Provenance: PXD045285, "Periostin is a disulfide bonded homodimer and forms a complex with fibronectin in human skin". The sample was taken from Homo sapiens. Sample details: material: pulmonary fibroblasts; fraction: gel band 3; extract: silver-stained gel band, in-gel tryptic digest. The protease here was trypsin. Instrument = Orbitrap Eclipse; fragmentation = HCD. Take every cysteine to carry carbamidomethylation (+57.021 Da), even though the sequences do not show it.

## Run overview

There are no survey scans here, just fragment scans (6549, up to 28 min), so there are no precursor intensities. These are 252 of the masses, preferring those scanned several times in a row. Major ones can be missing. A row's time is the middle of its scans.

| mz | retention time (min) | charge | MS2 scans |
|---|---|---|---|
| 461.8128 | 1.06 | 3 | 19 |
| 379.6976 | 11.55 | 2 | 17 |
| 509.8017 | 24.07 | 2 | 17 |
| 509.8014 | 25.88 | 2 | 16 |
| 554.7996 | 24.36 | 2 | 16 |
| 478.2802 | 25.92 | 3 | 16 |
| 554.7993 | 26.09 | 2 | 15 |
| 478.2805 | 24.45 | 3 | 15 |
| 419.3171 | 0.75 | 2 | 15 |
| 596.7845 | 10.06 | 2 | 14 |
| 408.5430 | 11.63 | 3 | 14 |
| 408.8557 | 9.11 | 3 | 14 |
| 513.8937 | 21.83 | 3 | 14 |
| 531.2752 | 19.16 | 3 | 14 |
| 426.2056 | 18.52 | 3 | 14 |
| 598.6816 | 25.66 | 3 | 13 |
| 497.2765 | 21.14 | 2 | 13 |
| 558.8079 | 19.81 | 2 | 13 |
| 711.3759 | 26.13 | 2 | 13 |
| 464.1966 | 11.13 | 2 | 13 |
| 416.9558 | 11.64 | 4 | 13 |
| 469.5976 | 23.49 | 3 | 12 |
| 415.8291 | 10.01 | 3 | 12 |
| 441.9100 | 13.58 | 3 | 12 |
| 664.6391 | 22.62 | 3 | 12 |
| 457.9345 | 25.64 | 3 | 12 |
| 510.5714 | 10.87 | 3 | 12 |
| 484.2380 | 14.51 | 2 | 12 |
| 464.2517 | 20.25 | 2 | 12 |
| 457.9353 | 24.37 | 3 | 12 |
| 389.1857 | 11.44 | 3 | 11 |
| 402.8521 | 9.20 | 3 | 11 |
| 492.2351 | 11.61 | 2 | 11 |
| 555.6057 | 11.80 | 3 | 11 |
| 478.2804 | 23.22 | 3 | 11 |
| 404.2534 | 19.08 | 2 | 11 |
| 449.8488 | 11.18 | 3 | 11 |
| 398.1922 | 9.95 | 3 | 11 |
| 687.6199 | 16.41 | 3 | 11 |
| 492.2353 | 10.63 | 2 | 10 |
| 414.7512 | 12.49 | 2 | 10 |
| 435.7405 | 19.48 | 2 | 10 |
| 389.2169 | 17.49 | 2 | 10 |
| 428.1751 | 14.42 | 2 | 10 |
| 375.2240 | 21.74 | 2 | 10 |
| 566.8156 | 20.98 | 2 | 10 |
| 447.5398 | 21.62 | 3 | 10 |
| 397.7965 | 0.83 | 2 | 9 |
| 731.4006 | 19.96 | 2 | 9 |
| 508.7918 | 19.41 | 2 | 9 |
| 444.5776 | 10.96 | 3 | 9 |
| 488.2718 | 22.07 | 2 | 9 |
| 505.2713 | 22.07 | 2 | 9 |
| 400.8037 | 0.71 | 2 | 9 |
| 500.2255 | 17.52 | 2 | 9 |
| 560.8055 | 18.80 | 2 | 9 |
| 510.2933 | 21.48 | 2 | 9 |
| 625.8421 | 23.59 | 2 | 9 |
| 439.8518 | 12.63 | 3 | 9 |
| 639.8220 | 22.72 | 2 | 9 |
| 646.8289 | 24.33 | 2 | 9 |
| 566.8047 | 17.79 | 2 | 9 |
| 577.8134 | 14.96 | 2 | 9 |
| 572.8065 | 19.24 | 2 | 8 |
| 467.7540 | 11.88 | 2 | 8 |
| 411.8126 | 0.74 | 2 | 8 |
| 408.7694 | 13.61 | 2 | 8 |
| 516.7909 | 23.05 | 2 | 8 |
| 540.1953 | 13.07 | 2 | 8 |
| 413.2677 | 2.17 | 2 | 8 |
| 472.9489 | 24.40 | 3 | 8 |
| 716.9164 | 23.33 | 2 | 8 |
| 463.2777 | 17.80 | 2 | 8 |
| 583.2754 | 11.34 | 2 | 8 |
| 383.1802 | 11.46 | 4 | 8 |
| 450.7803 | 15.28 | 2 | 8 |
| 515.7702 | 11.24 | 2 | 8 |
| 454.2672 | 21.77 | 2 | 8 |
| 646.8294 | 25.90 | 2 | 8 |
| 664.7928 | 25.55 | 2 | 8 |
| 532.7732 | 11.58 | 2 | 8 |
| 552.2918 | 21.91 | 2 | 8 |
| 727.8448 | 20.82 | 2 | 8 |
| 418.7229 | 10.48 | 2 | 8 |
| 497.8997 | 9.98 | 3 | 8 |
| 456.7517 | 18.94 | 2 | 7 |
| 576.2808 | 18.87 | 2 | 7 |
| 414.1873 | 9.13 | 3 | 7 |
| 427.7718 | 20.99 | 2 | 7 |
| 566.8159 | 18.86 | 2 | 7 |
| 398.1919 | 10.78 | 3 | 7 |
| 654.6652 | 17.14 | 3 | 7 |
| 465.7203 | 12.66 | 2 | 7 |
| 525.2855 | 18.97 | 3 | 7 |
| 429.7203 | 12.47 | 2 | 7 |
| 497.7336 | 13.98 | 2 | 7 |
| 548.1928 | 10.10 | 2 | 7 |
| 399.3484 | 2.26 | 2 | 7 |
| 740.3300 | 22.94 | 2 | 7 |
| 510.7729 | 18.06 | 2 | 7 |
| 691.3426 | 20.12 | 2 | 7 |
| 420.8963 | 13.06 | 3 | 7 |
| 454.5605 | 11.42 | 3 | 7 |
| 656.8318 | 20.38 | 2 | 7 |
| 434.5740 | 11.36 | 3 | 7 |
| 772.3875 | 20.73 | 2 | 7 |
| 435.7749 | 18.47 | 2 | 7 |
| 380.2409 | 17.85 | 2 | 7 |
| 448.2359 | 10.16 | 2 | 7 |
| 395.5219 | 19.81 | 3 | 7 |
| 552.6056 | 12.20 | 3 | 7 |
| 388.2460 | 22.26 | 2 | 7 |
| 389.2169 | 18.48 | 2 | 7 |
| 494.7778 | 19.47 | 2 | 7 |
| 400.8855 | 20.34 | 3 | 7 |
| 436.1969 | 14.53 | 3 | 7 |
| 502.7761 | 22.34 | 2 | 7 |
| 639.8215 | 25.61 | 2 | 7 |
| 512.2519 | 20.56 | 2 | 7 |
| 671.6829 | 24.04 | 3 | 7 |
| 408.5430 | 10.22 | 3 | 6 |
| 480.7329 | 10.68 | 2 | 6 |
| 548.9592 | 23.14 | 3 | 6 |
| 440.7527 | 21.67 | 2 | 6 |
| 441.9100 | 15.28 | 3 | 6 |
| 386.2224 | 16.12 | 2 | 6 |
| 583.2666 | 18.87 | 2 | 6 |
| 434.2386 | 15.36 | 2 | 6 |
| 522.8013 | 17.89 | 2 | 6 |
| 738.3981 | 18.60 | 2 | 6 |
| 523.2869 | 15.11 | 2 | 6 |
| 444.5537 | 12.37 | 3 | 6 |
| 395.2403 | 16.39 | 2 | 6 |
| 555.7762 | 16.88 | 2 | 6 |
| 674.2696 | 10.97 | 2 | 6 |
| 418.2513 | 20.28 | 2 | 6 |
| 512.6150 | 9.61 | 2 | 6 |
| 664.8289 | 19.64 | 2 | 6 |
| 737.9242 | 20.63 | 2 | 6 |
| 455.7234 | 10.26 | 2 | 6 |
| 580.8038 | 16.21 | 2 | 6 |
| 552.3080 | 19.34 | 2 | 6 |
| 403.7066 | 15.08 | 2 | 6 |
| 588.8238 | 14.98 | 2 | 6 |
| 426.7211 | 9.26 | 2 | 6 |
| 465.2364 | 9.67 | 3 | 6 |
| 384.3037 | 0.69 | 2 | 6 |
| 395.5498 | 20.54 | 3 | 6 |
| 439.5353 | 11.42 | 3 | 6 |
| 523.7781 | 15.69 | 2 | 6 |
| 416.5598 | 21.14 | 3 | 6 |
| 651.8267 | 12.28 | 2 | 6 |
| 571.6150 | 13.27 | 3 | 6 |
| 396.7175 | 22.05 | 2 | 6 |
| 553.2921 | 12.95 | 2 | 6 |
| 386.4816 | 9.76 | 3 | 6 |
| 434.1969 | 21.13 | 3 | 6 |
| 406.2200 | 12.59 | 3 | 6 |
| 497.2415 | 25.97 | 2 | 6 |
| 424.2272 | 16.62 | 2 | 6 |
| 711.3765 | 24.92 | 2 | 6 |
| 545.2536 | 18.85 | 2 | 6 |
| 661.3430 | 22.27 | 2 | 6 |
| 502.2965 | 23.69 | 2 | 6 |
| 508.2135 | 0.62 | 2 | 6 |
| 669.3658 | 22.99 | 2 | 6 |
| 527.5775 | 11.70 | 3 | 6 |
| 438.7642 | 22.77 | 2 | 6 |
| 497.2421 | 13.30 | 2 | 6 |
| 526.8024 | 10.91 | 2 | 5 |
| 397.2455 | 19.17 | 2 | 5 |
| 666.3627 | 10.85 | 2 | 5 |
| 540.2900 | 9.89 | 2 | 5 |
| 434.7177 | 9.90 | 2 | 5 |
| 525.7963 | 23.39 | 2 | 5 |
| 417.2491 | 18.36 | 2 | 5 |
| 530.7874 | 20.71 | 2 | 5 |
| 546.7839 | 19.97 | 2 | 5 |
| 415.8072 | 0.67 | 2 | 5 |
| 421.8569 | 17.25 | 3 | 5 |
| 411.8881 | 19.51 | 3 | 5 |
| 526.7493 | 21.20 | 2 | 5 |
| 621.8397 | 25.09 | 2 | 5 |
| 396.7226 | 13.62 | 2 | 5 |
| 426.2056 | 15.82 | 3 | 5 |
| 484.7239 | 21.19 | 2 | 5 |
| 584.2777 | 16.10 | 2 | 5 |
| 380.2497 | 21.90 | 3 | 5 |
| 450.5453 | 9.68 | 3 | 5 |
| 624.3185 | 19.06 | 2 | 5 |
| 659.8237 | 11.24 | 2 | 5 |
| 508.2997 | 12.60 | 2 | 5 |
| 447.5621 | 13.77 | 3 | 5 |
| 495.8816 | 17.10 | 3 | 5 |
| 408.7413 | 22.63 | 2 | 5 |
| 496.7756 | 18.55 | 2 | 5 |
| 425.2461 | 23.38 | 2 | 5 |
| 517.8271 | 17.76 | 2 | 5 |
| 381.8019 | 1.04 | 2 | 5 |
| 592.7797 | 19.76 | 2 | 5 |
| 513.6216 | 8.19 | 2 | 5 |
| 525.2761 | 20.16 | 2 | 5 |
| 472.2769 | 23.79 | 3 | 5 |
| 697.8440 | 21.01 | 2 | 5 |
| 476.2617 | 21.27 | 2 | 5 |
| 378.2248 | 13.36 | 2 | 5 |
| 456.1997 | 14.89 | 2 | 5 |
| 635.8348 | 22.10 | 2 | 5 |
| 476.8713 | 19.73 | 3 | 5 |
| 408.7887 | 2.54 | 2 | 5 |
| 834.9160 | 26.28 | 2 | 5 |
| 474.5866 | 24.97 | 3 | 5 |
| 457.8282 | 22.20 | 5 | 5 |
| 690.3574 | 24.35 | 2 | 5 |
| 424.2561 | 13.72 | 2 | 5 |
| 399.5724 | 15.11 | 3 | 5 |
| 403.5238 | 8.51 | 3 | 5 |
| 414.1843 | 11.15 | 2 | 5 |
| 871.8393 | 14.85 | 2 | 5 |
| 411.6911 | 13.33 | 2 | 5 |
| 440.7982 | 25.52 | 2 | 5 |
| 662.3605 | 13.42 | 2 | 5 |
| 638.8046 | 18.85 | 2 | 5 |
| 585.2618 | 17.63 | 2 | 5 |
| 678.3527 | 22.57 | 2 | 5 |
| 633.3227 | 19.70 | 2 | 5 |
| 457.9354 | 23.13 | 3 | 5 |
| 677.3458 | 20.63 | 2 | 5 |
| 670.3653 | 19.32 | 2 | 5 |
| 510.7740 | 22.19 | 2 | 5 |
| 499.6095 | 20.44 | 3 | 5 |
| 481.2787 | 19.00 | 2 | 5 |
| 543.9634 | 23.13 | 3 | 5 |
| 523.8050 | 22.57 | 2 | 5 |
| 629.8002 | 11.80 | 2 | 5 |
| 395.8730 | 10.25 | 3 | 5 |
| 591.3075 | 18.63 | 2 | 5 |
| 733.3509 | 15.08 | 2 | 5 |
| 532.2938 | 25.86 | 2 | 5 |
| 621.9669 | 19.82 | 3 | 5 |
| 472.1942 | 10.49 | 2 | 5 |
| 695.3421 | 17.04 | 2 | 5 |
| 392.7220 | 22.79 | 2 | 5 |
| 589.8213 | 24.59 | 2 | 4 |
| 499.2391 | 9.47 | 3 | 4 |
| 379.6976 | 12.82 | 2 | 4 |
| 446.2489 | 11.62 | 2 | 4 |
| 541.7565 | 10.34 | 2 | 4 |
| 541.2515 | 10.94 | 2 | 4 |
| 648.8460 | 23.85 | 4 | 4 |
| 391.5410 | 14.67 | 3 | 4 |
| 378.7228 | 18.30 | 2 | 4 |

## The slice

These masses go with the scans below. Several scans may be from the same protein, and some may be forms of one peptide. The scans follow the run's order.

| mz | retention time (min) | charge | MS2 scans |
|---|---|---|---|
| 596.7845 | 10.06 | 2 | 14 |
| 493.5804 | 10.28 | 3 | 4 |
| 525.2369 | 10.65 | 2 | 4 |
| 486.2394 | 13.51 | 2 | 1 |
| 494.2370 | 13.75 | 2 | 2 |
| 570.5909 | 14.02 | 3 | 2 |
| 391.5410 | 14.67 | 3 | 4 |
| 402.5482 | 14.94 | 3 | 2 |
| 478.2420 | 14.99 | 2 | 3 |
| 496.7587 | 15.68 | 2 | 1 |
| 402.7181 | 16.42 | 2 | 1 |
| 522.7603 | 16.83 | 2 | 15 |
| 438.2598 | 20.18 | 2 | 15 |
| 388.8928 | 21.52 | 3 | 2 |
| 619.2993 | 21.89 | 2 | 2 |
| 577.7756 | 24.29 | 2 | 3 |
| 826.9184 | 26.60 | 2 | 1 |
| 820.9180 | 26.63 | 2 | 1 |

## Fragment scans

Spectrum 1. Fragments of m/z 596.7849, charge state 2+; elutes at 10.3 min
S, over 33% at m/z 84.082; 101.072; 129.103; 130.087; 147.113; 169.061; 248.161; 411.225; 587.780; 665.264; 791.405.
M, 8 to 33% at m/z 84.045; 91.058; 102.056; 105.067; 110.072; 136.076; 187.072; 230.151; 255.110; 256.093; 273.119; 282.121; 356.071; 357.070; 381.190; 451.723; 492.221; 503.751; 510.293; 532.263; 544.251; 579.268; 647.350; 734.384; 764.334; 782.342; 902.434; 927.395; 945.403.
Assignments:
147.113 → y1
248.161 → y2
411.225 → y3
510.293 → y4
647.350 → y5
734.384 → y6
791.405 → y7
503.751 → y9^2
532.263 → y10^2
187.072 → b2
782.342 → b8
945.403 → b9
129.103 → y1-H2O
130.087 → y1-NH3
230.151 → y2-H2O
902.434 → y8-NH3
451.723 → y8-NH3^2
169.061 → b2-H2O
256.093 → b3-H2O
665.264 → b7-H2O
764.334 → b8-H2O
927.395 → b9-H2O
102.056 → a1
587.780 → precursor-H2O^2
255.110 → internal GSQ-H2O
273.119 → internal GSQ
282.121 → internal GSH
381.190 → internal GSHV
84.045 → immonium E-H2O
84.082 → immonium K-NH3
101.072 → immonium Q
110.072 → immonium H
136.076 → immonium Y
Possible peptides: {"EGSQGSHVYTK": "99%"}
Protein: Alpha-2-macroglobulin (A2M, Q7SIH1, Bos taurus), a common contaminant

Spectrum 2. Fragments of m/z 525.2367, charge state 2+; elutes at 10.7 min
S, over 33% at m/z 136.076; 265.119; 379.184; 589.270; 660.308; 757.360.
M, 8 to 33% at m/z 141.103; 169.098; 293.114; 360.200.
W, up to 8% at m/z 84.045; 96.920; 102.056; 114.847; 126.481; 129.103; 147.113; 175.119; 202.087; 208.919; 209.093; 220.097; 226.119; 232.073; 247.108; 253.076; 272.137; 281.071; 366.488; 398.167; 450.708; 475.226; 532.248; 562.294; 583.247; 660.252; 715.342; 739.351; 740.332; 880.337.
Assignments:
175.119 → y1
360.200 → y3
475.226 → y4
532.248 → y5
589.270 → y6
660.308 → y7
757.360 → y8
379.184 → y8^2
293.114 → b2
272.137 → y2-NH3
739.351 → y8-H2O
740.332 → y8-NH3
265.119 → a2
141.103 → internal PA-CO
169.098 → internal PA
226.119 → internal PAG
398.167 → internal PAGGD
84.045 → immonium E-H2O
102.056 → immonium E
136.076 → immonium Y
Possible peptides: {"YEPAGGDANR": "99%"}
Protein: Latent-transforming growth factor beta-binding protein 2 (LTBP2, Q14767)

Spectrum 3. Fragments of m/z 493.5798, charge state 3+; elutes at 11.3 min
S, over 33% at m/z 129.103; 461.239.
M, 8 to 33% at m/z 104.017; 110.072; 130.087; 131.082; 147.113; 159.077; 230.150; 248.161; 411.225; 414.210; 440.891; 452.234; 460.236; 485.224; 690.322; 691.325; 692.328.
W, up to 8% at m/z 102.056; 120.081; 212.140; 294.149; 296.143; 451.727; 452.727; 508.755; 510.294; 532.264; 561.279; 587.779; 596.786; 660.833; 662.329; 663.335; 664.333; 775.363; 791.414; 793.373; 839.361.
Relative to scan 1, this peptide measures about 286.16 Da heavier. The peaks in common include that scan's y1, y2, y3, y4, y7 and y10^2.
Assignments:
147.113 → y1
248.161 → y2
411.225 → y3
510.294 → y4
791.414 → y7
460.236 → y8^2
532.264 → y10^2
596.786 → y11^2
660.833 → y12^2
440.891 → y12^3
159.077 → b2
485.224 → b10^2
129.103 → y1-H2O
130.087 → y1-NH3
230.150 → y2-H2O
451.727 → y8-NH3^2
587.779 → y11-H2O^2
131.082 → a2
102.056 → immonium E
110.072 → immonium H
Possible peptides: {"SAKEGSQGSHVYTK": "99%"}
Protein: Alpha-2-macroglobulin (A2M, Q7SIH1, Bos taurus), a common contaminant

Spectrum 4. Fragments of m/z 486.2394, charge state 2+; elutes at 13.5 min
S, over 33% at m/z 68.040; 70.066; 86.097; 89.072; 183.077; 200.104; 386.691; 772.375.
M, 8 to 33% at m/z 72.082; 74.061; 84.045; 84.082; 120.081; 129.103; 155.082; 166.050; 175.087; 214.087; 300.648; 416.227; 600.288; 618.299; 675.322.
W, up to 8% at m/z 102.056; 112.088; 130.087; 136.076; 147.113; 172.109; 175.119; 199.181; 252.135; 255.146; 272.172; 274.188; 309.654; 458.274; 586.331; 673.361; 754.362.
Assignments:
175.119 → y1
272.172 → y2
416.227 → y4
618.299 → y5
309.654 → y5^2
675.322 → y6
772.375 → y7
386.691 → y7^2
200.104 → b2
255.146 → y2-NH3
600.288 → y5-H2O
300.648 → y5-H2O^2
754.362 → y7-H2O
183.077 → b2-NH3
172.109 → a2
155.082 → internal PG
70.066 → immonium P
84.045 → immonium Q-NH3
112.088 → immonium R-NH3
Possible peptides: {"AQPGW(ox)GSPR": "90%"}
Protein: Latent-transforming growth factor beta-binding protein 2 (LTBP2, Q14767)

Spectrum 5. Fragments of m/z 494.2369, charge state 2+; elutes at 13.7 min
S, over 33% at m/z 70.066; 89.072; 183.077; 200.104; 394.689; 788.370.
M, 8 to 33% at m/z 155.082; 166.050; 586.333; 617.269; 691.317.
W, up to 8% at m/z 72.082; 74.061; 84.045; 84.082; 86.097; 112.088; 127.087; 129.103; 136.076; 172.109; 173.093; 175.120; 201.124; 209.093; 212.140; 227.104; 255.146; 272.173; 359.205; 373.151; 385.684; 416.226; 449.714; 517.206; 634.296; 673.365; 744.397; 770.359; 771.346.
Relative to scan 4, this peptide measures about 16.00 Da heavier. The peaks in common include that scan's b2, y1, y2 and y4. Moved by the same mass, divided by the ion's charge: scan 4's y5 to 634.296, y6 to 691.317, y7 to 788.370, y7^2 to 394.689.
Assignments:
175.120 → y1
272.173 → y2
359.205 → y3
416.226 → y4
634.296 → y5
691.317 → y6
788.370 → y7
394.689 → y7^2
200.104 → b2
255.146 → y2-NH3
617.269 → y5-NH3
770.359 → y7-H2O
771.346 → y7-NH3
385.684 → y7-H2O^2
449.714 → y8-H2O^2
183.077 → b2-NH3
172.109 → a2
127.087 → internal PG-CO
155.082 → internal PG
373.151 → internal PGW(diox)
517.206 → internal PGW(diox)GS
70.066 → immonium P
84.045 → immonium Q-NH3
112.088 → immonium R-NH3
Possible peptides: {"AQPGW(diox)GSPR": "90%"}
Protein: Latent-transforming growth factor beta-binding protein 2 (LTBP2, Q14767)

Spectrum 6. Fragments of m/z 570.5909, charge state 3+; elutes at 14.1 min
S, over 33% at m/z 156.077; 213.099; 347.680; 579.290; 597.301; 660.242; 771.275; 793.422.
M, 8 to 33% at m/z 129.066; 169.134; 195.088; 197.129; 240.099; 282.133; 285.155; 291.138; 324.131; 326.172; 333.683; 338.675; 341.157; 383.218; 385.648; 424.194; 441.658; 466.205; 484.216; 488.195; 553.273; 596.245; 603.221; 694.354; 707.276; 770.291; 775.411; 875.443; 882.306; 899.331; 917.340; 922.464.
Assignments:
156.077 → y1
213.099 → y2
341.157 → y3
488.195 → y4
603.221 → y5
660.242 → y6
917.340 → y8
484.216 → b5
597.301 → b6
694.354 → b7
347.680 → b7^2
793.422 → b8
922.464 → b9
195.088 → y2-H2O
324.131 → y3-NH3
424.194 → y4-CH4SO
596.245 → y6-CH4SO
770.291 → y7-H2O
771.275 → y7-NH3
385.648 → y7-H2O^2
899.331 → y8-H2O
466.205 → b5-H2O
579.290 → b6-H2O
338.675 → b7-H2O^2
775.411 → b8-H2O
169.134 → internal PV-CO
197.129 → internal PV
326.172 → internal PVE
Possible peptides: {"SGTHTLPVEQGDM(ox)QGH": "99%"}
Protein: Alpha-2-macroglobulin (A2M, Q7SIH1, Bos taurus), a common contaminant

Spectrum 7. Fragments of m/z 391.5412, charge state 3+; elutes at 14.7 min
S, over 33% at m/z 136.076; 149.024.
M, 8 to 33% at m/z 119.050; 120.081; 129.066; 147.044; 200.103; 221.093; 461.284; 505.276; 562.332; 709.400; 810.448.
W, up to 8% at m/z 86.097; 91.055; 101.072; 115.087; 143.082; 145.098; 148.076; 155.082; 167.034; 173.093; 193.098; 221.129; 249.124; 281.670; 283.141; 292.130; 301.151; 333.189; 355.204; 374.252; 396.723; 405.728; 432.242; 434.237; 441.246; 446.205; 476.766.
Assignments:
374.252 → y3
461.284 → y4
562.332 → y5
281.670 → y5^2
709.400 → y6
355.204 → y6^2
810.448 → y7
405.728 → y7^2
441.246 → y8^2
476.766 → y9^2
505.276 → y10^2
221.093 → b2
292.130 → b3
396.723 → y7-H2O^2
432.242 → y8-H2O^2
446.205 → b5-H2O
193.098 → a2
101.072 → internal GA-CO
115.087 → internal AA-CO
129.066 → internal GA
143.082 → internal AA
145.098 → internal AT-CO
155.082 → internal AT-H2O
173.093 → internal AT
200.103 → internal GAA
221.129 → internal TF-CO
249.124 → internal TF
301.151 → internal GAAT
120.081 → immonium F
136.076 → immonium Y
Possible peptides: {"YGAATFTSARK": "98%"}
Protein: Alpha-2-macroglobulin (A2M, Q7SIH1, Bos taurus), a common contaminant

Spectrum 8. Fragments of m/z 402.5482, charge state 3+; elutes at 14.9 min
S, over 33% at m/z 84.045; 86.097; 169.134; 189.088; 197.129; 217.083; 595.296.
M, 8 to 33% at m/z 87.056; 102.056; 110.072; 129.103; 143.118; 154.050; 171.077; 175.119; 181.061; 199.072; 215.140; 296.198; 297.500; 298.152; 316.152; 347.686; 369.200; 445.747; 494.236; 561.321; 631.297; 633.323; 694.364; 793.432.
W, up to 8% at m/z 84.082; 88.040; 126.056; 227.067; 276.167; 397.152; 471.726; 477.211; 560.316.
Assignments:
175.119 → y1
369.200 → y3
595.296 → y5
298.152 → y5^2
694.364 → y6
347.686 → y6^2
793.432 → y7
445.747 → y8^2
297.500 → y8^3
217.083 → b2
316.152 → b3
199.072 → b2-H2O
189.088 → a2
169.134 → internal VP-CO
197.129 → internal VP
296.198 → internal VPV
84.045 → immonium E-H2O
102.056 → immonium E
110.072 → immonium H
Possible peptides: {"SEVPVVPEHGR": "99%"}
Protein: Alpha-2-macroglobulin (A2M, Q7SIH1, Bos taurus), a common contaminant

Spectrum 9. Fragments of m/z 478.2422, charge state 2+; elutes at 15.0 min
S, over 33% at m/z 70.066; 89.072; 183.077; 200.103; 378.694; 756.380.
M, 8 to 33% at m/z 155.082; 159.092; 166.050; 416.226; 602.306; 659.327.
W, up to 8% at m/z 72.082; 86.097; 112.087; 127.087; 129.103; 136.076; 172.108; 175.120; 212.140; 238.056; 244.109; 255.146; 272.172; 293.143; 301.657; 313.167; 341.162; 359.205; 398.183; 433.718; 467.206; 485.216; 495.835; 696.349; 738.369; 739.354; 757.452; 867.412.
Relative to scan 4, this peptide measures about 15.99 Da lighter. The peaks in common include that scan's b2, y1, y2 and y4. Shifted by that mass, divided by the ion's charge: that scan's y5 to 602.306, y5^2 to 301.657, y6 to 659.327, y7 to 756.380, y7^2 to 378.694.
Assignments:
175.120 → y1
272.172 → y2
359.205 → y3
416.226 → y4
602.306 → y5
301.657 → y5^2
659.327 → y6
756.380 → y7
378.694 → y7^2
200.103 → b2
255.146 → y2-NH3
293.143 → y5-NH3^2
738.369 → y7-H2O
739.354 → y7-NH3
867.412 → y8-NH3
433.718 → y8-H2O^2
183.077 → b2-NH3
172.108 → a2
127.087 → internal PG-CO
155.082 → internal PG
244.109 → internal GW
341.162 → internal PGW
398.183 → internal PGWG
485.216 → internal PGWGS
70.066 → immonium P
112.087 → immonium R-NH3
159.092 → immonium W
Possible peptides: {"AQPGWGSPR": "99%"}
Protein: Latent-transforming growth factor beta-binding protein 2 (LTBP2, Q14767)

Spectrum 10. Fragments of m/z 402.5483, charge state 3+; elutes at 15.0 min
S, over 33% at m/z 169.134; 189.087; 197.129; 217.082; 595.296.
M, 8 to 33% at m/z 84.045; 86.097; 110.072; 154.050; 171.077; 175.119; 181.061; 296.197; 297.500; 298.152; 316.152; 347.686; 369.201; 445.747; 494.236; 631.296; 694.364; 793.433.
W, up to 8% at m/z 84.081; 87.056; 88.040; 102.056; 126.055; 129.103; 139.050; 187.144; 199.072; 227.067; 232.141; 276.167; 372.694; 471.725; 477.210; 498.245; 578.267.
The same precursor as scan 8 and at about the same time. The peaks in common include scan 8's y3, y5, y5^2, y6, y6^2, y7, y8^2 and y8^3.
Assignments:
175.119 → y1
232.141 → y2
369.201 → y3
498.245 → y4
595.296 → y5
298.152 → y5^2
694.364 → y6
347.686 → y6^2
793.433 → y7
445.747 → y8^2
297.500 → y8^3
217.082 → b2
316.152 → b3
578.267 → y5-NH3
199.072 → b2-H2O
189.087 → a2
169.134 → internal VP-CO
197.129 → internal VP
296.197 → internal VPV
84.045 → immonium E-H2O
102.056 → immonium E
110.072 → immonium H
Possible peptides: {"SEVPVVPEHGR": "99%"}
Protein: Alpha-2-macroglobulin (A2M, Q7SIH1, Bos taurus), a common contaminant

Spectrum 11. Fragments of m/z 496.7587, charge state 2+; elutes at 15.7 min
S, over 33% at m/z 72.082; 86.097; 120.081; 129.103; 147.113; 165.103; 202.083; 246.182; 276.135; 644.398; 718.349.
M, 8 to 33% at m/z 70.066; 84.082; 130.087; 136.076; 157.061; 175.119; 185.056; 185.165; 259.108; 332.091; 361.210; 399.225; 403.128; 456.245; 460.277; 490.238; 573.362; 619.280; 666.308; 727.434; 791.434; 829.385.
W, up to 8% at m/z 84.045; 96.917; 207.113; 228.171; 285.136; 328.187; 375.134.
Assignments:
147.113 → y1
246.182 → y2
361.210 → y3
460.277 → y4
573.362 → y5
644.398 → y6
791.434 → y7
202.083 → b2
129.103 → y1-H2O
130.087 → y1-NH3
228.171 → y2-H2O
727.434 → y7-CH4SO
185.056 → b2-NH3
332.091 → b3-NH3
403.128 → b4-NH3
829.385 → b8-NH3
328.187 → internal IVD
399.225 → internal AIVD
72.082 → immonium V
84.082 → immonium K-NH3
86.097 → immonium L/I
Possible peptides: {"SNM(ox)AIVDVK": "99%"}
Protein: Alpha-2-macroglobulin (A2M, Q7SIH1, Bos taurus), a common contaminant

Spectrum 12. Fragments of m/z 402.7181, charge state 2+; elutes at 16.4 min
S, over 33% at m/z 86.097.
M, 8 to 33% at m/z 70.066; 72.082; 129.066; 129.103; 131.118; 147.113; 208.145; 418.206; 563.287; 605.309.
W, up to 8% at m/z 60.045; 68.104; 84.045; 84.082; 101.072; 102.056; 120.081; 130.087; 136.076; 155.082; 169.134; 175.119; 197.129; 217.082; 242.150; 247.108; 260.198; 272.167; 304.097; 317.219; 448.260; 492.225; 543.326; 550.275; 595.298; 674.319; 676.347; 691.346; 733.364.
Assignments:
147.113 → y1
260.198 → y2
317.219 → y3
448.260 → y4
563.287 → y5
691.346 → y6
242.150 → b2
129.103 → y1-H2O
130.087 → y1-NH3
674.319 → y6-NH3
304.097 → internal DMG
84.045 → immonium Q-NH3
84.082 → immonium K-NH3
86.097 → immonium L/I
101.072 → immonium Q
Possible peptides: {"LQDMGLK": "99%"}
Protein: Alpha-2-macroglobulin (A2M, Q7SIH1, Bos taurus), a common contaminant

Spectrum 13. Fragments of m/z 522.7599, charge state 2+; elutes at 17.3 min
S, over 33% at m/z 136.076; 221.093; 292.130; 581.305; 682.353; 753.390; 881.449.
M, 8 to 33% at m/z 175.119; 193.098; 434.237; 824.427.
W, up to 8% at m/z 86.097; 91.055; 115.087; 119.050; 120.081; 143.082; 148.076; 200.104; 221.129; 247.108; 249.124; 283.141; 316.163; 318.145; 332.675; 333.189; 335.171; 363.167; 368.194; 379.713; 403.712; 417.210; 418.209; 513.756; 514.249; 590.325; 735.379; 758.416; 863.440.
Relative to scan 7, the neutral mass is about 128.10 Da lighter. Shared peaks include that scan's b2 and b3. Shifted by that mass: that scan's y4 to 333.189 (y3 here), y5 to 434.237 (y4 here), y6 to 581.305 (y5 here), y7 to 682.353 (y6 here).
Assignments:
175.119 → y1
333.189 → y3
434.237 → y4
581.305 → y5
682.353 → y6
753.390 → y7
824.427 → y8
881.449 → y9
221.093 → b2
292.130 → b3
363.167 → b4
316.163 → y3-NH3
417.210 → y4-NH3
332.675 → y6-H2O^2
735.379 → y7-H2O
368.194 → y7-H2O^2
403.712 → y8-H2O^2
863.440 → y9-H2O
193.098 → a2
335.171 → a4
513.756 → precursor-H2O^2
514.249 → precursor-NH3^2
115.087 → internal AA-CO
143.082 → internal AA
200.104 → internal GAA
221.129 → internal TF-CO
249.124 → internal TF
120.081 → immonium F
136.076 → immonium Y
Possible peptides: {"YGAATFTSAR": "99%"}
Protein: Alpha-2-macroglobulin (A2M, Q7SIH1, Bos taurus), a common contaminant

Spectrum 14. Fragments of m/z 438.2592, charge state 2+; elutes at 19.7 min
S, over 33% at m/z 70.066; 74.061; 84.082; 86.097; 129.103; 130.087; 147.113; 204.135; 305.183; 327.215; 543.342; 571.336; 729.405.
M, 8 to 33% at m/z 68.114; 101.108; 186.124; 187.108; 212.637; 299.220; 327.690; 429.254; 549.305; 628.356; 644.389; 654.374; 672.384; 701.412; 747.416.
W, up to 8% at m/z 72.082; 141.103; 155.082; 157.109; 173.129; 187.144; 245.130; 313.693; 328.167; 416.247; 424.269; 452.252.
Assignments:
147.113 → y1
204.135 → y2
305.183 → y3
452.252 → y4
549.305 → y5
327.215 → b3
424.269 → b4
212.637 → b4^2
571.336 → b5
672.384 → b6
729.405 → b7
129.103 → y1-H2O
130.087 → y1-NH3
186.124 → y2-H2O
187.108 → y2-NH3
654.374 → b6-H2O
327.690 → b6-H2O^2
299.220 → a3
543.342 → a5
644.389 → a6
701.412 → a7
429.254 → precursor-H2O^2
245.130 → internal PF
70.066 → immonium P
74.061 → immonium T
84.082 → immonium K-NH3
86.097 → immonium L/I
101.108 → immonium K
Possible peptides: {"RGIPFTGK": "99%"}
Protein: Alpha-2-macroglobulin (A2M, Q7SIH1, Bos taurus), a common contaminant

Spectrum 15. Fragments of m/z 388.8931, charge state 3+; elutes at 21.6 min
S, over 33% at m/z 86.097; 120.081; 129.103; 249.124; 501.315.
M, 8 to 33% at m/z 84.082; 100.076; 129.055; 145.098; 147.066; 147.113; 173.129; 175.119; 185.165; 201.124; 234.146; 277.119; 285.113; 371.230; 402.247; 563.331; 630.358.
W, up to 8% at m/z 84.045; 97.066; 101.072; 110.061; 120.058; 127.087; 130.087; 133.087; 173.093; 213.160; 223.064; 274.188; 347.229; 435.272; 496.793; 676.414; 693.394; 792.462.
Assignments:
147.113 → y1
234.146 → y2
347.229 → y3
693.394 → y5
792.462 → y6
496.793 → y8^2
173.093 → b2
129.103 → y1-H2O
130.087 → y1-NH3
145.098 → a2
84.082 → immonium K-NH3
86.097 → immonium L/I
Possible peptides: {"ATSIVKW(diox)ISK": "75%", "something else": "25%"}
Protein: Alpha-2-macroglobulin (A2M, Q7SIH1, Bos taurus), a common contaminant, if the peptide is right

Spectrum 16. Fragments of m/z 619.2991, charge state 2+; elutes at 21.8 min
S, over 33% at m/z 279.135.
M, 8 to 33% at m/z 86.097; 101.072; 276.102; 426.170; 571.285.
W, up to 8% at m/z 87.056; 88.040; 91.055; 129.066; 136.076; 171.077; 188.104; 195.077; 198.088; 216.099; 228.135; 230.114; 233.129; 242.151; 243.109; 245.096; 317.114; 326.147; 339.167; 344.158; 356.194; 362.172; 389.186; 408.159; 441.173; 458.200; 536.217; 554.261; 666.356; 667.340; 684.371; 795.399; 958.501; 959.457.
Assignments:
279.135 → y2
426.170 → y3
216.099 → b2
344.158 → b3
458.200 → b4
571.285 → b5
684.371 → b6
959.457 → b8
362.172 → y3-CH4SO
408.159 → y3-H2O
536.217 → y4-H2O
958.501 → y8-CH4SO
198.088 → b2-H2O
326.147 → b3-H2O
441.173 → b4-NH3
554.261 → b5-NH3
666.356 → b6-H2O
667.340 → b6-NH3
795.399 → b7-NH3
87.056 → a1
188.104 → a2
228.135 → internal NL
230.114 → internal TQ
242.151 → internal LQ
243.109 → internal QN
245.096 → internal M(ox)P
276.102 → internal QM(ox)
356.194 → internal QNL
389.186 → internal LQM(ox)
86.097 → immonium L/I
101.072 → immonium Q
136.076 → immonium Y
Possible peptides: {"NTQNLLQM(ox)PY": "99%"}
Protein: Alpha-2-macroglobulin (A2M, Q7SIH1, Bos taurus), a common contaminant

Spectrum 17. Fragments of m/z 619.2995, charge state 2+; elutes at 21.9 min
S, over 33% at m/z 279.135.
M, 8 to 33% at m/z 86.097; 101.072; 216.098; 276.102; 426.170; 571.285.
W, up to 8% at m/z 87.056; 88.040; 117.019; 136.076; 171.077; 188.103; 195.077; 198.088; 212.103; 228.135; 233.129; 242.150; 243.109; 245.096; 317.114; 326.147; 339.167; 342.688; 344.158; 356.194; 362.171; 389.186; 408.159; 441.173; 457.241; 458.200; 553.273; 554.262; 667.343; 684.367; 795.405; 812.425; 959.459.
Same precursor as scan 16 and at about the same time. Shared peaks include that scan's b2, b3, b4, b5, b6, b8, y2 and y3.
Assignments:
279.135 → y2
426.170 → y3
216.098 → b2
344.158 → b3
458.200 → b4
571.285 → b5
684.367 → b6
812.425 → b7
959.459 → b8
362.171 → y3-CH4SO
408.159 → y3-H2O
198.088 → b2-H2O
326.147 → b3-H2O
441.173 → b4-NH3
553.273 → b5-H2O
554.262 → b5-NH3
667.343 → b6-NH3
795.405 → b7-NH3
87.056 → a1
188.103 → a2
228.135 → internal NL
242.150 → internal LQ
243.109 → internal QN
245.096 → internal M(ox)P
276.102 → internal QM(ox)
356.194 → internal QNL
389.186 → internal LQM(ox)
457.241 → internal TQNL
86.097 → immonium L/I
101.072 → immonium Q
136.076 → immonium Y
Possible peptides: {"NTQNLLQM(ox)PY": "99%"}
Protein: Alpha-2-macroglobulin (A2M, Q7SIH1, Bos taurus), a common contaminant

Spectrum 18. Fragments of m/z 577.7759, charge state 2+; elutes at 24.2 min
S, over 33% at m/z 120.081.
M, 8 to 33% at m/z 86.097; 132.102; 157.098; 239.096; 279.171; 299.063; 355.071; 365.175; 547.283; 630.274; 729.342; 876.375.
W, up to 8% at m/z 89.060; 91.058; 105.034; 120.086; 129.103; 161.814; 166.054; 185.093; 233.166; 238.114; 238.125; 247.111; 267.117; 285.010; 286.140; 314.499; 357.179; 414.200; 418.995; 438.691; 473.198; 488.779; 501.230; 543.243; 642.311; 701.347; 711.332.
Assignments:
132.102 → y1
279.171 → y2
185.093 → b2
286.140 → b3
501.230 → b5
630.274 → b6
729.342 → b7
876.375 → b8
711.332 → b7-H2O
157.098 → a2
701.347 → a7
247.111 → internal VM(ox)
357.179 → internal QEV
414.200 → internal PTSQ
543.243 → internal PTSQE
642.311 → internal PTSQEV
86.097 → immonium L/I
120.081 → immonium F
Possible peptides: {"SPTSQEVM(ox)FL": "99%"}
Protein: Alpha-2-macroglobulin (A2M, Q7SIH1, Bos taurus), a common contaminant

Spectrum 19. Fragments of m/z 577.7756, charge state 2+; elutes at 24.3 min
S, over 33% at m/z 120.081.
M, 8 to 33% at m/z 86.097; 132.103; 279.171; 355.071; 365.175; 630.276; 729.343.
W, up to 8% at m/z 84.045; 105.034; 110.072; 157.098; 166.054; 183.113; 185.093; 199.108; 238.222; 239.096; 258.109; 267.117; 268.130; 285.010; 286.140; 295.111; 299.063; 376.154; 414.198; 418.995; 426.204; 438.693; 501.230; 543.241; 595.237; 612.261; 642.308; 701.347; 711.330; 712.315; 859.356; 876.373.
Same precursor as scan 18 and at about the same time. Recurring here: scan 18's b2, b3, b5, b6, b7, b8, y1 and y2.
Assignments:
132.103 → y1
279.171 → y2
426.204 → y3
185.093 → b2
286.140 → b3
501.230 → b5
630.276 → b6
729.343 → b7
876.373 → b8
268.130 → b3-H2O
612.261 → b6-H2O
711.330 → b7-H2O
712.315 → b7-NH3
859.356 → b8-NH3
157.098 → a2
701.347 → a7
199.108 → internal PT
258.109 → internal QE
267.117 → internal M(ox)F-CO
295.111 → internal M(ox)F
376.154 → internal EVM(ox)
414.198 → internal PTSQ
543.241 → internal PTSQE
642.308 → internal PTSQEV
84.045 → immonium E-H2O
86.097 → immonium L/I
120.081 → immonium F
Possible peptides: {"SPTSQEVM(ox)FL": "99%"}
Protein: Alpha-2-macroglobulin (A2M, Q7SIH1, Bos taurus), a common contaminant

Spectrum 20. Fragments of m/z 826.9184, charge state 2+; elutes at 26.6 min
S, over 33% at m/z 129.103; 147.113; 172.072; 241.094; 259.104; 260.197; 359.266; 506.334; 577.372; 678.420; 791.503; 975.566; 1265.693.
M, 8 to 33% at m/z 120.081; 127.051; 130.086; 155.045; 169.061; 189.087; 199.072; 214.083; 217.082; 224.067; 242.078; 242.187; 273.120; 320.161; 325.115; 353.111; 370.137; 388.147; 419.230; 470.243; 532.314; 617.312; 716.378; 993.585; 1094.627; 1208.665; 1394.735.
Assignments:
147.113 → y1
260.197 → y2
359.266 → y3
506.334 → y4
577.372 → y5
678.420 → y6
791.503 → y7
993.585 → y8
1094.627 → y9
1208.665 → y10
1265.693 → y11
1394.735 → y12
172.072 → b2
259.104 → b3
388.147 → b4
129.103 → y1-H2O
130.086 → y1-NH3
242.187 → y2-H2O
975.566 → y8-H2O
155.045 → b2-NH3
241.094 → b3-H2O
242.078 → b3-NH3
370.137 → b4-H2O
189.087 → internal SE-CO
199.072 → internal SE-H2O
217.082 → internal SE
273.120 → internal GNT
320.161 → internal TAF
419.230 → internal TAFV
120.081 → immonium F
Possible peptides: {"GNSEGNTW(ox)LTAFVLK": "90%"}
Protein: Alpha-2-macroglobulin (A2M, Q7SIH1, Bos taurus), a common contaminant

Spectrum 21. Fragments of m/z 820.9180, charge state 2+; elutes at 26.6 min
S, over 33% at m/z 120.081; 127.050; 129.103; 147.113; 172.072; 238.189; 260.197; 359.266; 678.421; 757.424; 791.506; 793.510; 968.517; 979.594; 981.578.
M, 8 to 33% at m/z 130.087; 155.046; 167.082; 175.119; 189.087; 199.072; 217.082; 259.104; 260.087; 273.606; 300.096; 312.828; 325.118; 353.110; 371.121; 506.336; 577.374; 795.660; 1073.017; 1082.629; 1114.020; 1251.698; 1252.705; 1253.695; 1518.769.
Against scan 20, this peptide measures about 12.00 Da lighter. The peaks in common include that scan's b3, y1, y2, y3, y4, y5, y6 and y7. Moved by the same mass: scan 20's y8 to 981.578, y9 to 1082.629, y11 to 1253.695.
Assignments:
147.113 → y1
260.197 → y2
359.266 → y3
506.336 → y4
577.374 → y5
678.421 → y6
791.506 → y7
981.578 → y8
1082.629 → y9
1253.695 → y11
172.072 → b2
259.104 → b3
129.103 → y1-H2O
130.087 → y1-NH3
155.046 → b2-NH3
371.121 → b4-NH3
189.087 → internal SE-CO
199.072 → internal SE-H2O
217.082 → internal SE
120.081 → immonium F
Possible peptides: {"GNSEGNTW(kyn)LTAFVLK": "90%"}
Protein: Alpha-2-macroglobulin (A2M, Q7SIH1, Bos taurus), a common contaminant

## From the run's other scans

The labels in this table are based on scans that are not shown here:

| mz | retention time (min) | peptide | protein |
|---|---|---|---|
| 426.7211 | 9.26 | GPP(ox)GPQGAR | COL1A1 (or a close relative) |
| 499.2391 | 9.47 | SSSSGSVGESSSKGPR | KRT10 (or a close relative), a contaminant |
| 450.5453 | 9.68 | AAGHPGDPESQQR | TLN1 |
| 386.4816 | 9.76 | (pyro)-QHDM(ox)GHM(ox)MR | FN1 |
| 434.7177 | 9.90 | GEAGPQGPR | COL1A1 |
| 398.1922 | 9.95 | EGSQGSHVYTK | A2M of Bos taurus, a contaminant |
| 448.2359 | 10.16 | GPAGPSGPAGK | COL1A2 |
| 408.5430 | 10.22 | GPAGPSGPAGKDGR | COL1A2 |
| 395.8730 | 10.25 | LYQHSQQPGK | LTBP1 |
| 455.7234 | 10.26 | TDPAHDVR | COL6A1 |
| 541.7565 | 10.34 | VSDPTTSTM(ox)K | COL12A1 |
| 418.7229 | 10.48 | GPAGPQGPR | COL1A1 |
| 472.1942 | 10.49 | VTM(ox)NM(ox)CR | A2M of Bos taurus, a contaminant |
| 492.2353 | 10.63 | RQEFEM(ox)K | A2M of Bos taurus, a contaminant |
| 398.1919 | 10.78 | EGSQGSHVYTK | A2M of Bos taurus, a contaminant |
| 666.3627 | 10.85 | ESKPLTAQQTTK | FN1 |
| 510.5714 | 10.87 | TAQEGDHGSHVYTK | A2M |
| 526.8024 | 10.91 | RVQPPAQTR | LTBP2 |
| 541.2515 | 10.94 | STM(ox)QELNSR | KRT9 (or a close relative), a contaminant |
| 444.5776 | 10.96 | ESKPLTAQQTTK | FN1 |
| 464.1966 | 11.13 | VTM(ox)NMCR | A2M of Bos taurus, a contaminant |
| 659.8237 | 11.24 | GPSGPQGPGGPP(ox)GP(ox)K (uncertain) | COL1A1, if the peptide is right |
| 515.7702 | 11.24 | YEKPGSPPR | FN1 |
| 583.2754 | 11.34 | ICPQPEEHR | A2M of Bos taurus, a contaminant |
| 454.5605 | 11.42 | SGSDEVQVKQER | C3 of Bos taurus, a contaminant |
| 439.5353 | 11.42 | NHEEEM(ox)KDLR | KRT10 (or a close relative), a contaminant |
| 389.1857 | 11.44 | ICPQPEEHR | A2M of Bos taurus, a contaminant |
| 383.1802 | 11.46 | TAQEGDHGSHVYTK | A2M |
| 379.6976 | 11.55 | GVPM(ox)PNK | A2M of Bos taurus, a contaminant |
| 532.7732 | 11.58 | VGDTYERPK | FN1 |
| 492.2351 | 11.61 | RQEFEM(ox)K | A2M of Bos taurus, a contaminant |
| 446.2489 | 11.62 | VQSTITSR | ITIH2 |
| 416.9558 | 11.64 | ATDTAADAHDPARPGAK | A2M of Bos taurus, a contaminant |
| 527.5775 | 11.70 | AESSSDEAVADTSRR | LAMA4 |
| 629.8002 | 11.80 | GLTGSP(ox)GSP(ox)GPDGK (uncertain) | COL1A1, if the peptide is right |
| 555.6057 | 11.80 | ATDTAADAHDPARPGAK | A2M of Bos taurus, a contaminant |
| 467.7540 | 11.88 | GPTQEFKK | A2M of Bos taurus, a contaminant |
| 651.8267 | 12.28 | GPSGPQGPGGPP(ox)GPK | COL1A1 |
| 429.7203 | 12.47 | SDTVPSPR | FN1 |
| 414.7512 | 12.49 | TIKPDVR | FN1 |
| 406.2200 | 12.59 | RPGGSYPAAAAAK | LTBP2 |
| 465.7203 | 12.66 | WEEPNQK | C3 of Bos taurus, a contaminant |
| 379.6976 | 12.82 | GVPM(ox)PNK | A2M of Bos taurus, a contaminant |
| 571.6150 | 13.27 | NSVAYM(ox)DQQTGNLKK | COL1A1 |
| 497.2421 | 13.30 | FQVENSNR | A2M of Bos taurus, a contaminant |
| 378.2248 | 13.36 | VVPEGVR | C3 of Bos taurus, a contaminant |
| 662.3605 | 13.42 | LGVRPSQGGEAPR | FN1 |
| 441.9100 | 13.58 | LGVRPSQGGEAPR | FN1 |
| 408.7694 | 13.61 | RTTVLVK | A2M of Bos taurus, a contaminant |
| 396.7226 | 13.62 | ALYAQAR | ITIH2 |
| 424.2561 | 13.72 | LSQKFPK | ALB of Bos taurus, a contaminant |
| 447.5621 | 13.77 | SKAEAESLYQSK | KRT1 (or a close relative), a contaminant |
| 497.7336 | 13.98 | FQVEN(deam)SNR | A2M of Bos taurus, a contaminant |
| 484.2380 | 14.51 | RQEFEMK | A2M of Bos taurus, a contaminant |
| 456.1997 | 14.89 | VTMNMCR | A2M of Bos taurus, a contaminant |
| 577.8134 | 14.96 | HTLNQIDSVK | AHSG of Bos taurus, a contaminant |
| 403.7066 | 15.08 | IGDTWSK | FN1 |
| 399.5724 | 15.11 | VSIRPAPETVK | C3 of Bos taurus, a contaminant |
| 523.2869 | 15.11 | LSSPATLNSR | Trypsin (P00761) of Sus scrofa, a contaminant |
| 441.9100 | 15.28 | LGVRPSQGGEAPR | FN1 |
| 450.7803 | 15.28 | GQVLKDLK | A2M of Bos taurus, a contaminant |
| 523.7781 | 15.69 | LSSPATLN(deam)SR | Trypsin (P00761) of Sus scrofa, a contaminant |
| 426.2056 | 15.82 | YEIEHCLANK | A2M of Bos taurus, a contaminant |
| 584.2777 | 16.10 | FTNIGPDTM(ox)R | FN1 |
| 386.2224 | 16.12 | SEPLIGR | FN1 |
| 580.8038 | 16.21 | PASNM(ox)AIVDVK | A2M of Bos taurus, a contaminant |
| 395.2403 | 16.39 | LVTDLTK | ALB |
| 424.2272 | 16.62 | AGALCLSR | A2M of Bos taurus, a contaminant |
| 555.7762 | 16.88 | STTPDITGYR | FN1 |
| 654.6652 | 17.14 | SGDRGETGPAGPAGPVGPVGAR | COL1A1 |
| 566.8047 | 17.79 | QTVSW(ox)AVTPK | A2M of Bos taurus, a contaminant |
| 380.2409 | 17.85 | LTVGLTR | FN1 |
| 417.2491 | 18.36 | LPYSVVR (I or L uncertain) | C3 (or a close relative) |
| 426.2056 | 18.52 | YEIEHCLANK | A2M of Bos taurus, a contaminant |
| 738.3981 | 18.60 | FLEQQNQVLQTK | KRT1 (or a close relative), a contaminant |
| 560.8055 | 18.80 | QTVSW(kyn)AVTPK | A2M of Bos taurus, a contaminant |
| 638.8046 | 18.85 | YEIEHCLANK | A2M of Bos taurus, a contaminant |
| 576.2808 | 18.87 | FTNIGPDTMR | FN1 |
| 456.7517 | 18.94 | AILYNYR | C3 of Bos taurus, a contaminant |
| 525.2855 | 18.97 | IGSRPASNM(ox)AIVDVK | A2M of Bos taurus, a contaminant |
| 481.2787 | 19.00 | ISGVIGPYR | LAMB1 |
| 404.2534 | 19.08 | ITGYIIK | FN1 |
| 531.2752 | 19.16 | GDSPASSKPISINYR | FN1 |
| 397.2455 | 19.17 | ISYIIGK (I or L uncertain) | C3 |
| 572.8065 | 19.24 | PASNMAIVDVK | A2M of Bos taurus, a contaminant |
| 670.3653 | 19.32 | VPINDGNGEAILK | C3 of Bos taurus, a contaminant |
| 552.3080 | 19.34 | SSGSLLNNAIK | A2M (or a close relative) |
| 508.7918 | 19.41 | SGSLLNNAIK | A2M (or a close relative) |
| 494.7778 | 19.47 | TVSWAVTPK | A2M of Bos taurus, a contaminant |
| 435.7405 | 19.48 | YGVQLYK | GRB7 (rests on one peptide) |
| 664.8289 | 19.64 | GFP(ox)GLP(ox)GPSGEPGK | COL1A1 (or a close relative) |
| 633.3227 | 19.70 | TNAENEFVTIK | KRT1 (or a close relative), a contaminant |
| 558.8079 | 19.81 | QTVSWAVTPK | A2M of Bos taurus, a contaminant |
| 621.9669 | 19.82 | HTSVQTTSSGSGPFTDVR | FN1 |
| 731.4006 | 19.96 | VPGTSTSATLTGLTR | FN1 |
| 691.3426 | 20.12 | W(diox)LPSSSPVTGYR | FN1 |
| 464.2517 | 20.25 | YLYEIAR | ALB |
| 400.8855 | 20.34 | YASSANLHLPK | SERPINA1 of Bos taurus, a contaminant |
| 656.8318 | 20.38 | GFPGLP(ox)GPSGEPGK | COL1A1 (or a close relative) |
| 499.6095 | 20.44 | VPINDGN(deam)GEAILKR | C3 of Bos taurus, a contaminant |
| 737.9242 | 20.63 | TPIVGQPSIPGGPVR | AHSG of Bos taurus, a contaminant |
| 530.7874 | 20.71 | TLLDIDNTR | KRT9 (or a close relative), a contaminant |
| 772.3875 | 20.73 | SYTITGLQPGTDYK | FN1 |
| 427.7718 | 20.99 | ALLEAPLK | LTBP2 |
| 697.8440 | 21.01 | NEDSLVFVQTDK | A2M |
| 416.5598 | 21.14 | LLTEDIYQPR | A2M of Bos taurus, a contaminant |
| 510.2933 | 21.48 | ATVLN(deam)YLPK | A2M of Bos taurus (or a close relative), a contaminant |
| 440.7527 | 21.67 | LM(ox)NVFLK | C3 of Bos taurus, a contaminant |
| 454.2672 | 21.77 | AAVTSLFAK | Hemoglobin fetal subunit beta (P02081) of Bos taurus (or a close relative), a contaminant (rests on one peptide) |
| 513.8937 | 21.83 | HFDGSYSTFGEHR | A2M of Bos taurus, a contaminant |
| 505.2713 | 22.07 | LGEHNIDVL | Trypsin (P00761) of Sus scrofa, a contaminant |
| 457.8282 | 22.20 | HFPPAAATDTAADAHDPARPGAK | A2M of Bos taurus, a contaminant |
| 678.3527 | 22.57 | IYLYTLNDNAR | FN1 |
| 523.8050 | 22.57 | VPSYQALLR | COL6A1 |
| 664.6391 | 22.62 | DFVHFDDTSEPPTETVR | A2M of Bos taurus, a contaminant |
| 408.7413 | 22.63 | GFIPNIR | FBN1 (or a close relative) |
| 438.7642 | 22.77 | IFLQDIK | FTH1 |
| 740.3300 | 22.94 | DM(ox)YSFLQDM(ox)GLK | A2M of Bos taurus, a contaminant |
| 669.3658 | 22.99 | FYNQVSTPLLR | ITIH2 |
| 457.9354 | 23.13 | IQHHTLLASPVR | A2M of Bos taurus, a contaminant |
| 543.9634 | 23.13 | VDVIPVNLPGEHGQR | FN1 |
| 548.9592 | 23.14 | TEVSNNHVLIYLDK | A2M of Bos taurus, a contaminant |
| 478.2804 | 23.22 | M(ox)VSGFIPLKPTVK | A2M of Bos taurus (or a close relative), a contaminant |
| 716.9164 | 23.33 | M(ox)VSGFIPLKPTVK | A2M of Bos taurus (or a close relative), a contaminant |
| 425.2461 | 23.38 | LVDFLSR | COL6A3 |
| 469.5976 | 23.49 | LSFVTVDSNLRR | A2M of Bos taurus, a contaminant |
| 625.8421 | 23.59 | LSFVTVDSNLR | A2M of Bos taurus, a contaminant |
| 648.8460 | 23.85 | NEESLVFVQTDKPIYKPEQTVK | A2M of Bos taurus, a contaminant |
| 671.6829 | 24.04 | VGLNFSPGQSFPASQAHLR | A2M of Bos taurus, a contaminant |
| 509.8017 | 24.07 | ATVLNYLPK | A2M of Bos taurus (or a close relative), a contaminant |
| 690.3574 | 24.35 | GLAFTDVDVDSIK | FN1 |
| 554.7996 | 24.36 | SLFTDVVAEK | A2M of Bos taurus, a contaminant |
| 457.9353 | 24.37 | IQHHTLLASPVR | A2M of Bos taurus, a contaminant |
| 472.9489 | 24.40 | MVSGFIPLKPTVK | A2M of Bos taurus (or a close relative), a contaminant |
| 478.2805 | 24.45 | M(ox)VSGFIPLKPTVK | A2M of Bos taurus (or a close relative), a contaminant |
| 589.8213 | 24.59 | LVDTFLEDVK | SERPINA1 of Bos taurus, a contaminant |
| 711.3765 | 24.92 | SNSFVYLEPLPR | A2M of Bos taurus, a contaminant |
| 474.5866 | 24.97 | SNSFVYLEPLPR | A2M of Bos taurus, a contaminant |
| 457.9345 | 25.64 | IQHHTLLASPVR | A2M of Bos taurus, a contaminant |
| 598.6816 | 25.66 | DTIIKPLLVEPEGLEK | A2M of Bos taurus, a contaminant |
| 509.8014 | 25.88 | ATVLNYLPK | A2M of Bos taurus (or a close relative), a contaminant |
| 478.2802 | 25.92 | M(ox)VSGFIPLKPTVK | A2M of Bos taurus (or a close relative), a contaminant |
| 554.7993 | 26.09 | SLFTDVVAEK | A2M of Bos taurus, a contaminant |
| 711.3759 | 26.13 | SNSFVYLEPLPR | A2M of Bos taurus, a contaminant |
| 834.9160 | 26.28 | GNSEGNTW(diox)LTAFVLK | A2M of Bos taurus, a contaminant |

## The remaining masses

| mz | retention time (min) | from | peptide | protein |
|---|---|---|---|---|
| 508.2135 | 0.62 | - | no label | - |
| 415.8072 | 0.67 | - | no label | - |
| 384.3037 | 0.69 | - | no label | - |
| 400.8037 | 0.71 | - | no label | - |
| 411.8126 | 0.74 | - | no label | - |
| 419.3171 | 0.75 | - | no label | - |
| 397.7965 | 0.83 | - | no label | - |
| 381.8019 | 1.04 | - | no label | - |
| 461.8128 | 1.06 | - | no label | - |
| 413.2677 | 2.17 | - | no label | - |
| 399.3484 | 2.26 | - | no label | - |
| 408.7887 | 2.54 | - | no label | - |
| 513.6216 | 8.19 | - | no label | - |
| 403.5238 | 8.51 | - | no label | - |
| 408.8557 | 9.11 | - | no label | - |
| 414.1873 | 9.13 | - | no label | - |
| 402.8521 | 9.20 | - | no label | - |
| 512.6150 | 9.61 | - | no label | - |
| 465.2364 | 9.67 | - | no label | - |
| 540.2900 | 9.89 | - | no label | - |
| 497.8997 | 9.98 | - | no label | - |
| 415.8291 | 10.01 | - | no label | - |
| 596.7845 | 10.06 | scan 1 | EGSQGSHVYTK | A2M of Bos taurus, a contaminant |
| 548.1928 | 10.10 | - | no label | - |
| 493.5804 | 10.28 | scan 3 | SAKEGSQGSHVYTK | A2M of Bos taurus, a contaminant |
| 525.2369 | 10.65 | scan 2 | YEPAGGDANR | LTBP2 |
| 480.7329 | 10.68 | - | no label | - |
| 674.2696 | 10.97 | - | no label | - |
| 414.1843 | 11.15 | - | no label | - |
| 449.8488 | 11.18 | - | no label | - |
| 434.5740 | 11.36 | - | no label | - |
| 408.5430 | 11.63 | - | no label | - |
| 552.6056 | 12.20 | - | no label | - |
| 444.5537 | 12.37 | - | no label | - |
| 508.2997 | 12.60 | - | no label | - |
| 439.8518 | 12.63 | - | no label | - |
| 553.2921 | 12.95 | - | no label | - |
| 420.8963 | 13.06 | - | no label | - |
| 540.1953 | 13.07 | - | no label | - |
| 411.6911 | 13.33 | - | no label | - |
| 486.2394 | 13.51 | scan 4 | AQPGW(ox)GSPR | LTBP2 |
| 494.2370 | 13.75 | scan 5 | AQPGW(diox)GSPR | LTBP2 |
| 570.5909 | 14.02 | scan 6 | SGTHTLPVEQGDM(ox)QGH | A2M of Bos taurus, a contaminant |
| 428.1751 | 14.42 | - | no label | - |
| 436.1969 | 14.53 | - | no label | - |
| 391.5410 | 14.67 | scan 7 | YGAATFTSARK | A2M of Bos taurus, a contaminant |
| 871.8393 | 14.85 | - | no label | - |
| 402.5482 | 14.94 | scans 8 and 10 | SEVPVVPEHGR | A2M of Bos taurus, a contaminant |
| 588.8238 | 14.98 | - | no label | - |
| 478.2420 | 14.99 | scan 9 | AQPGWGSPR | LTBP2 |
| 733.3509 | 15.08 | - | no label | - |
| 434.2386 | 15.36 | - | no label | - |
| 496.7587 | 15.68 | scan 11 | SNM(ox)AIVDVK | A2M of Bos taurus, a contaminant |
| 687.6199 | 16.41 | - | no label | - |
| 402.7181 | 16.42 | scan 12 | LQDMGLK | A2M of Bos taurus, a contaminant |
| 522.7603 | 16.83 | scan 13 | YGAATFTSAR | A2M of Bos taurus, a contaminant |
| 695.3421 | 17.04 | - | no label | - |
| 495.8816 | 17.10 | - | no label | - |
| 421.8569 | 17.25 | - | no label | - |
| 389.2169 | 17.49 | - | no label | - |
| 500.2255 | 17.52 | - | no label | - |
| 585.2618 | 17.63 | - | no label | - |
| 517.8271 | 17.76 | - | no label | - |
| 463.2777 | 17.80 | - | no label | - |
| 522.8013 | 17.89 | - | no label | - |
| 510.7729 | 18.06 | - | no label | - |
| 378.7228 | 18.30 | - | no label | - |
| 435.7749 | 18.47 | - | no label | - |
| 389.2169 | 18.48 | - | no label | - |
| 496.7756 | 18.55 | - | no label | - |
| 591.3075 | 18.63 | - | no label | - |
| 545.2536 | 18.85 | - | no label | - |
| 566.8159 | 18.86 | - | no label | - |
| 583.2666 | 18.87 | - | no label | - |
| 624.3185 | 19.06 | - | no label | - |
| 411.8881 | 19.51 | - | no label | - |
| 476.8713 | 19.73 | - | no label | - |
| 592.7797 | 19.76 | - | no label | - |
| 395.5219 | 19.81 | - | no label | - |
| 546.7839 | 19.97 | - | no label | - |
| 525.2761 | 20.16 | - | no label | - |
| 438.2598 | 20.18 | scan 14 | RGIPFTGK | A2M of Bos taurus, a contaminant |
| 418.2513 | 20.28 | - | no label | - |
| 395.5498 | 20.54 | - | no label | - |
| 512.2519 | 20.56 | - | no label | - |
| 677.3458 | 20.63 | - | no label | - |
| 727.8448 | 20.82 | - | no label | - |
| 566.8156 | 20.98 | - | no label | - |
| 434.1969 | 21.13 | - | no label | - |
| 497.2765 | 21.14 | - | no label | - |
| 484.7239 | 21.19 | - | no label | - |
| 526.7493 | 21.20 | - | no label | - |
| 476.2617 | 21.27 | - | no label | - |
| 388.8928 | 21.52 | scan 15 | ATSIVKW(diox)ISK (uncertain) | A2M of Bos taurus, a contaminant, if the peptide is right |
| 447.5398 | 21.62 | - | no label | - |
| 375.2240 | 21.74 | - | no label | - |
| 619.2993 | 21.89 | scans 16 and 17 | NTQNLLQM(ox)PY | A2M of Bos taurus, a contaminant |
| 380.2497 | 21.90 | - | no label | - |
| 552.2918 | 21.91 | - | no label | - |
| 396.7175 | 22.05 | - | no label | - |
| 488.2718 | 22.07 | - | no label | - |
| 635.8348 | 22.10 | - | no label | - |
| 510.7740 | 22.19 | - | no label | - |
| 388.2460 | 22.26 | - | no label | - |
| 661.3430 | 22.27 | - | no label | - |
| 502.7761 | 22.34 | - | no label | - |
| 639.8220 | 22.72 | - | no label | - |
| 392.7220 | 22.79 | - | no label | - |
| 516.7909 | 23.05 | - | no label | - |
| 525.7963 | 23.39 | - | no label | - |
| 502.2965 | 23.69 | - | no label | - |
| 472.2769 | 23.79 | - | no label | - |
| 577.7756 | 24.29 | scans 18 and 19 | SPTSQEVM(ox)FL | A2M of Bos taurus, a contaminant |
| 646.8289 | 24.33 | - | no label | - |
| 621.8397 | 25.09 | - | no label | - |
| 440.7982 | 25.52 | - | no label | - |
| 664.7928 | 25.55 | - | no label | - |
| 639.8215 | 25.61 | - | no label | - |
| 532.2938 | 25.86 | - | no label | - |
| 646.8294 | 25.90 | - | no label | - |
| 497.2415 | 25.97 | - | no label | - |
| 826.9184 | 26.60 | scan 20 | GNSEGNTW(ox)LTAFVLK | A2M of Bos taurus, a contaminant |
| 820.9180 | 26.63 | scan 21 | GNSEGNTW(kyn)LTAFVLK | A2M of Bos taurus, a contaminant |

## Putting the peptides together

- Scans 1, 3, 6, 7, 8, 10, 11, 12, 13, 14, 16, 17, 18, 19, 20 and 21: 12 peptides of Alpha-2-macroglobulin (A2M, Q7SIH1, Bos taurus), a common contaminant. These scans cover residues 94-103, 361-368, 508-523, 672-678, 886-896, 998-1007, 1070-1084, 1171-1184, 1301-1311 and 1413-1421 of its 1510 residues. Scan 15 may belong here too.
- Scans 2, 4, 5 and 9: 2 peptides of Latent-transforming growth factor beta-binding protein 2 (LTBP2, Q14767). These scans cover residues 43-52 and 88-96 of its 1821 residues.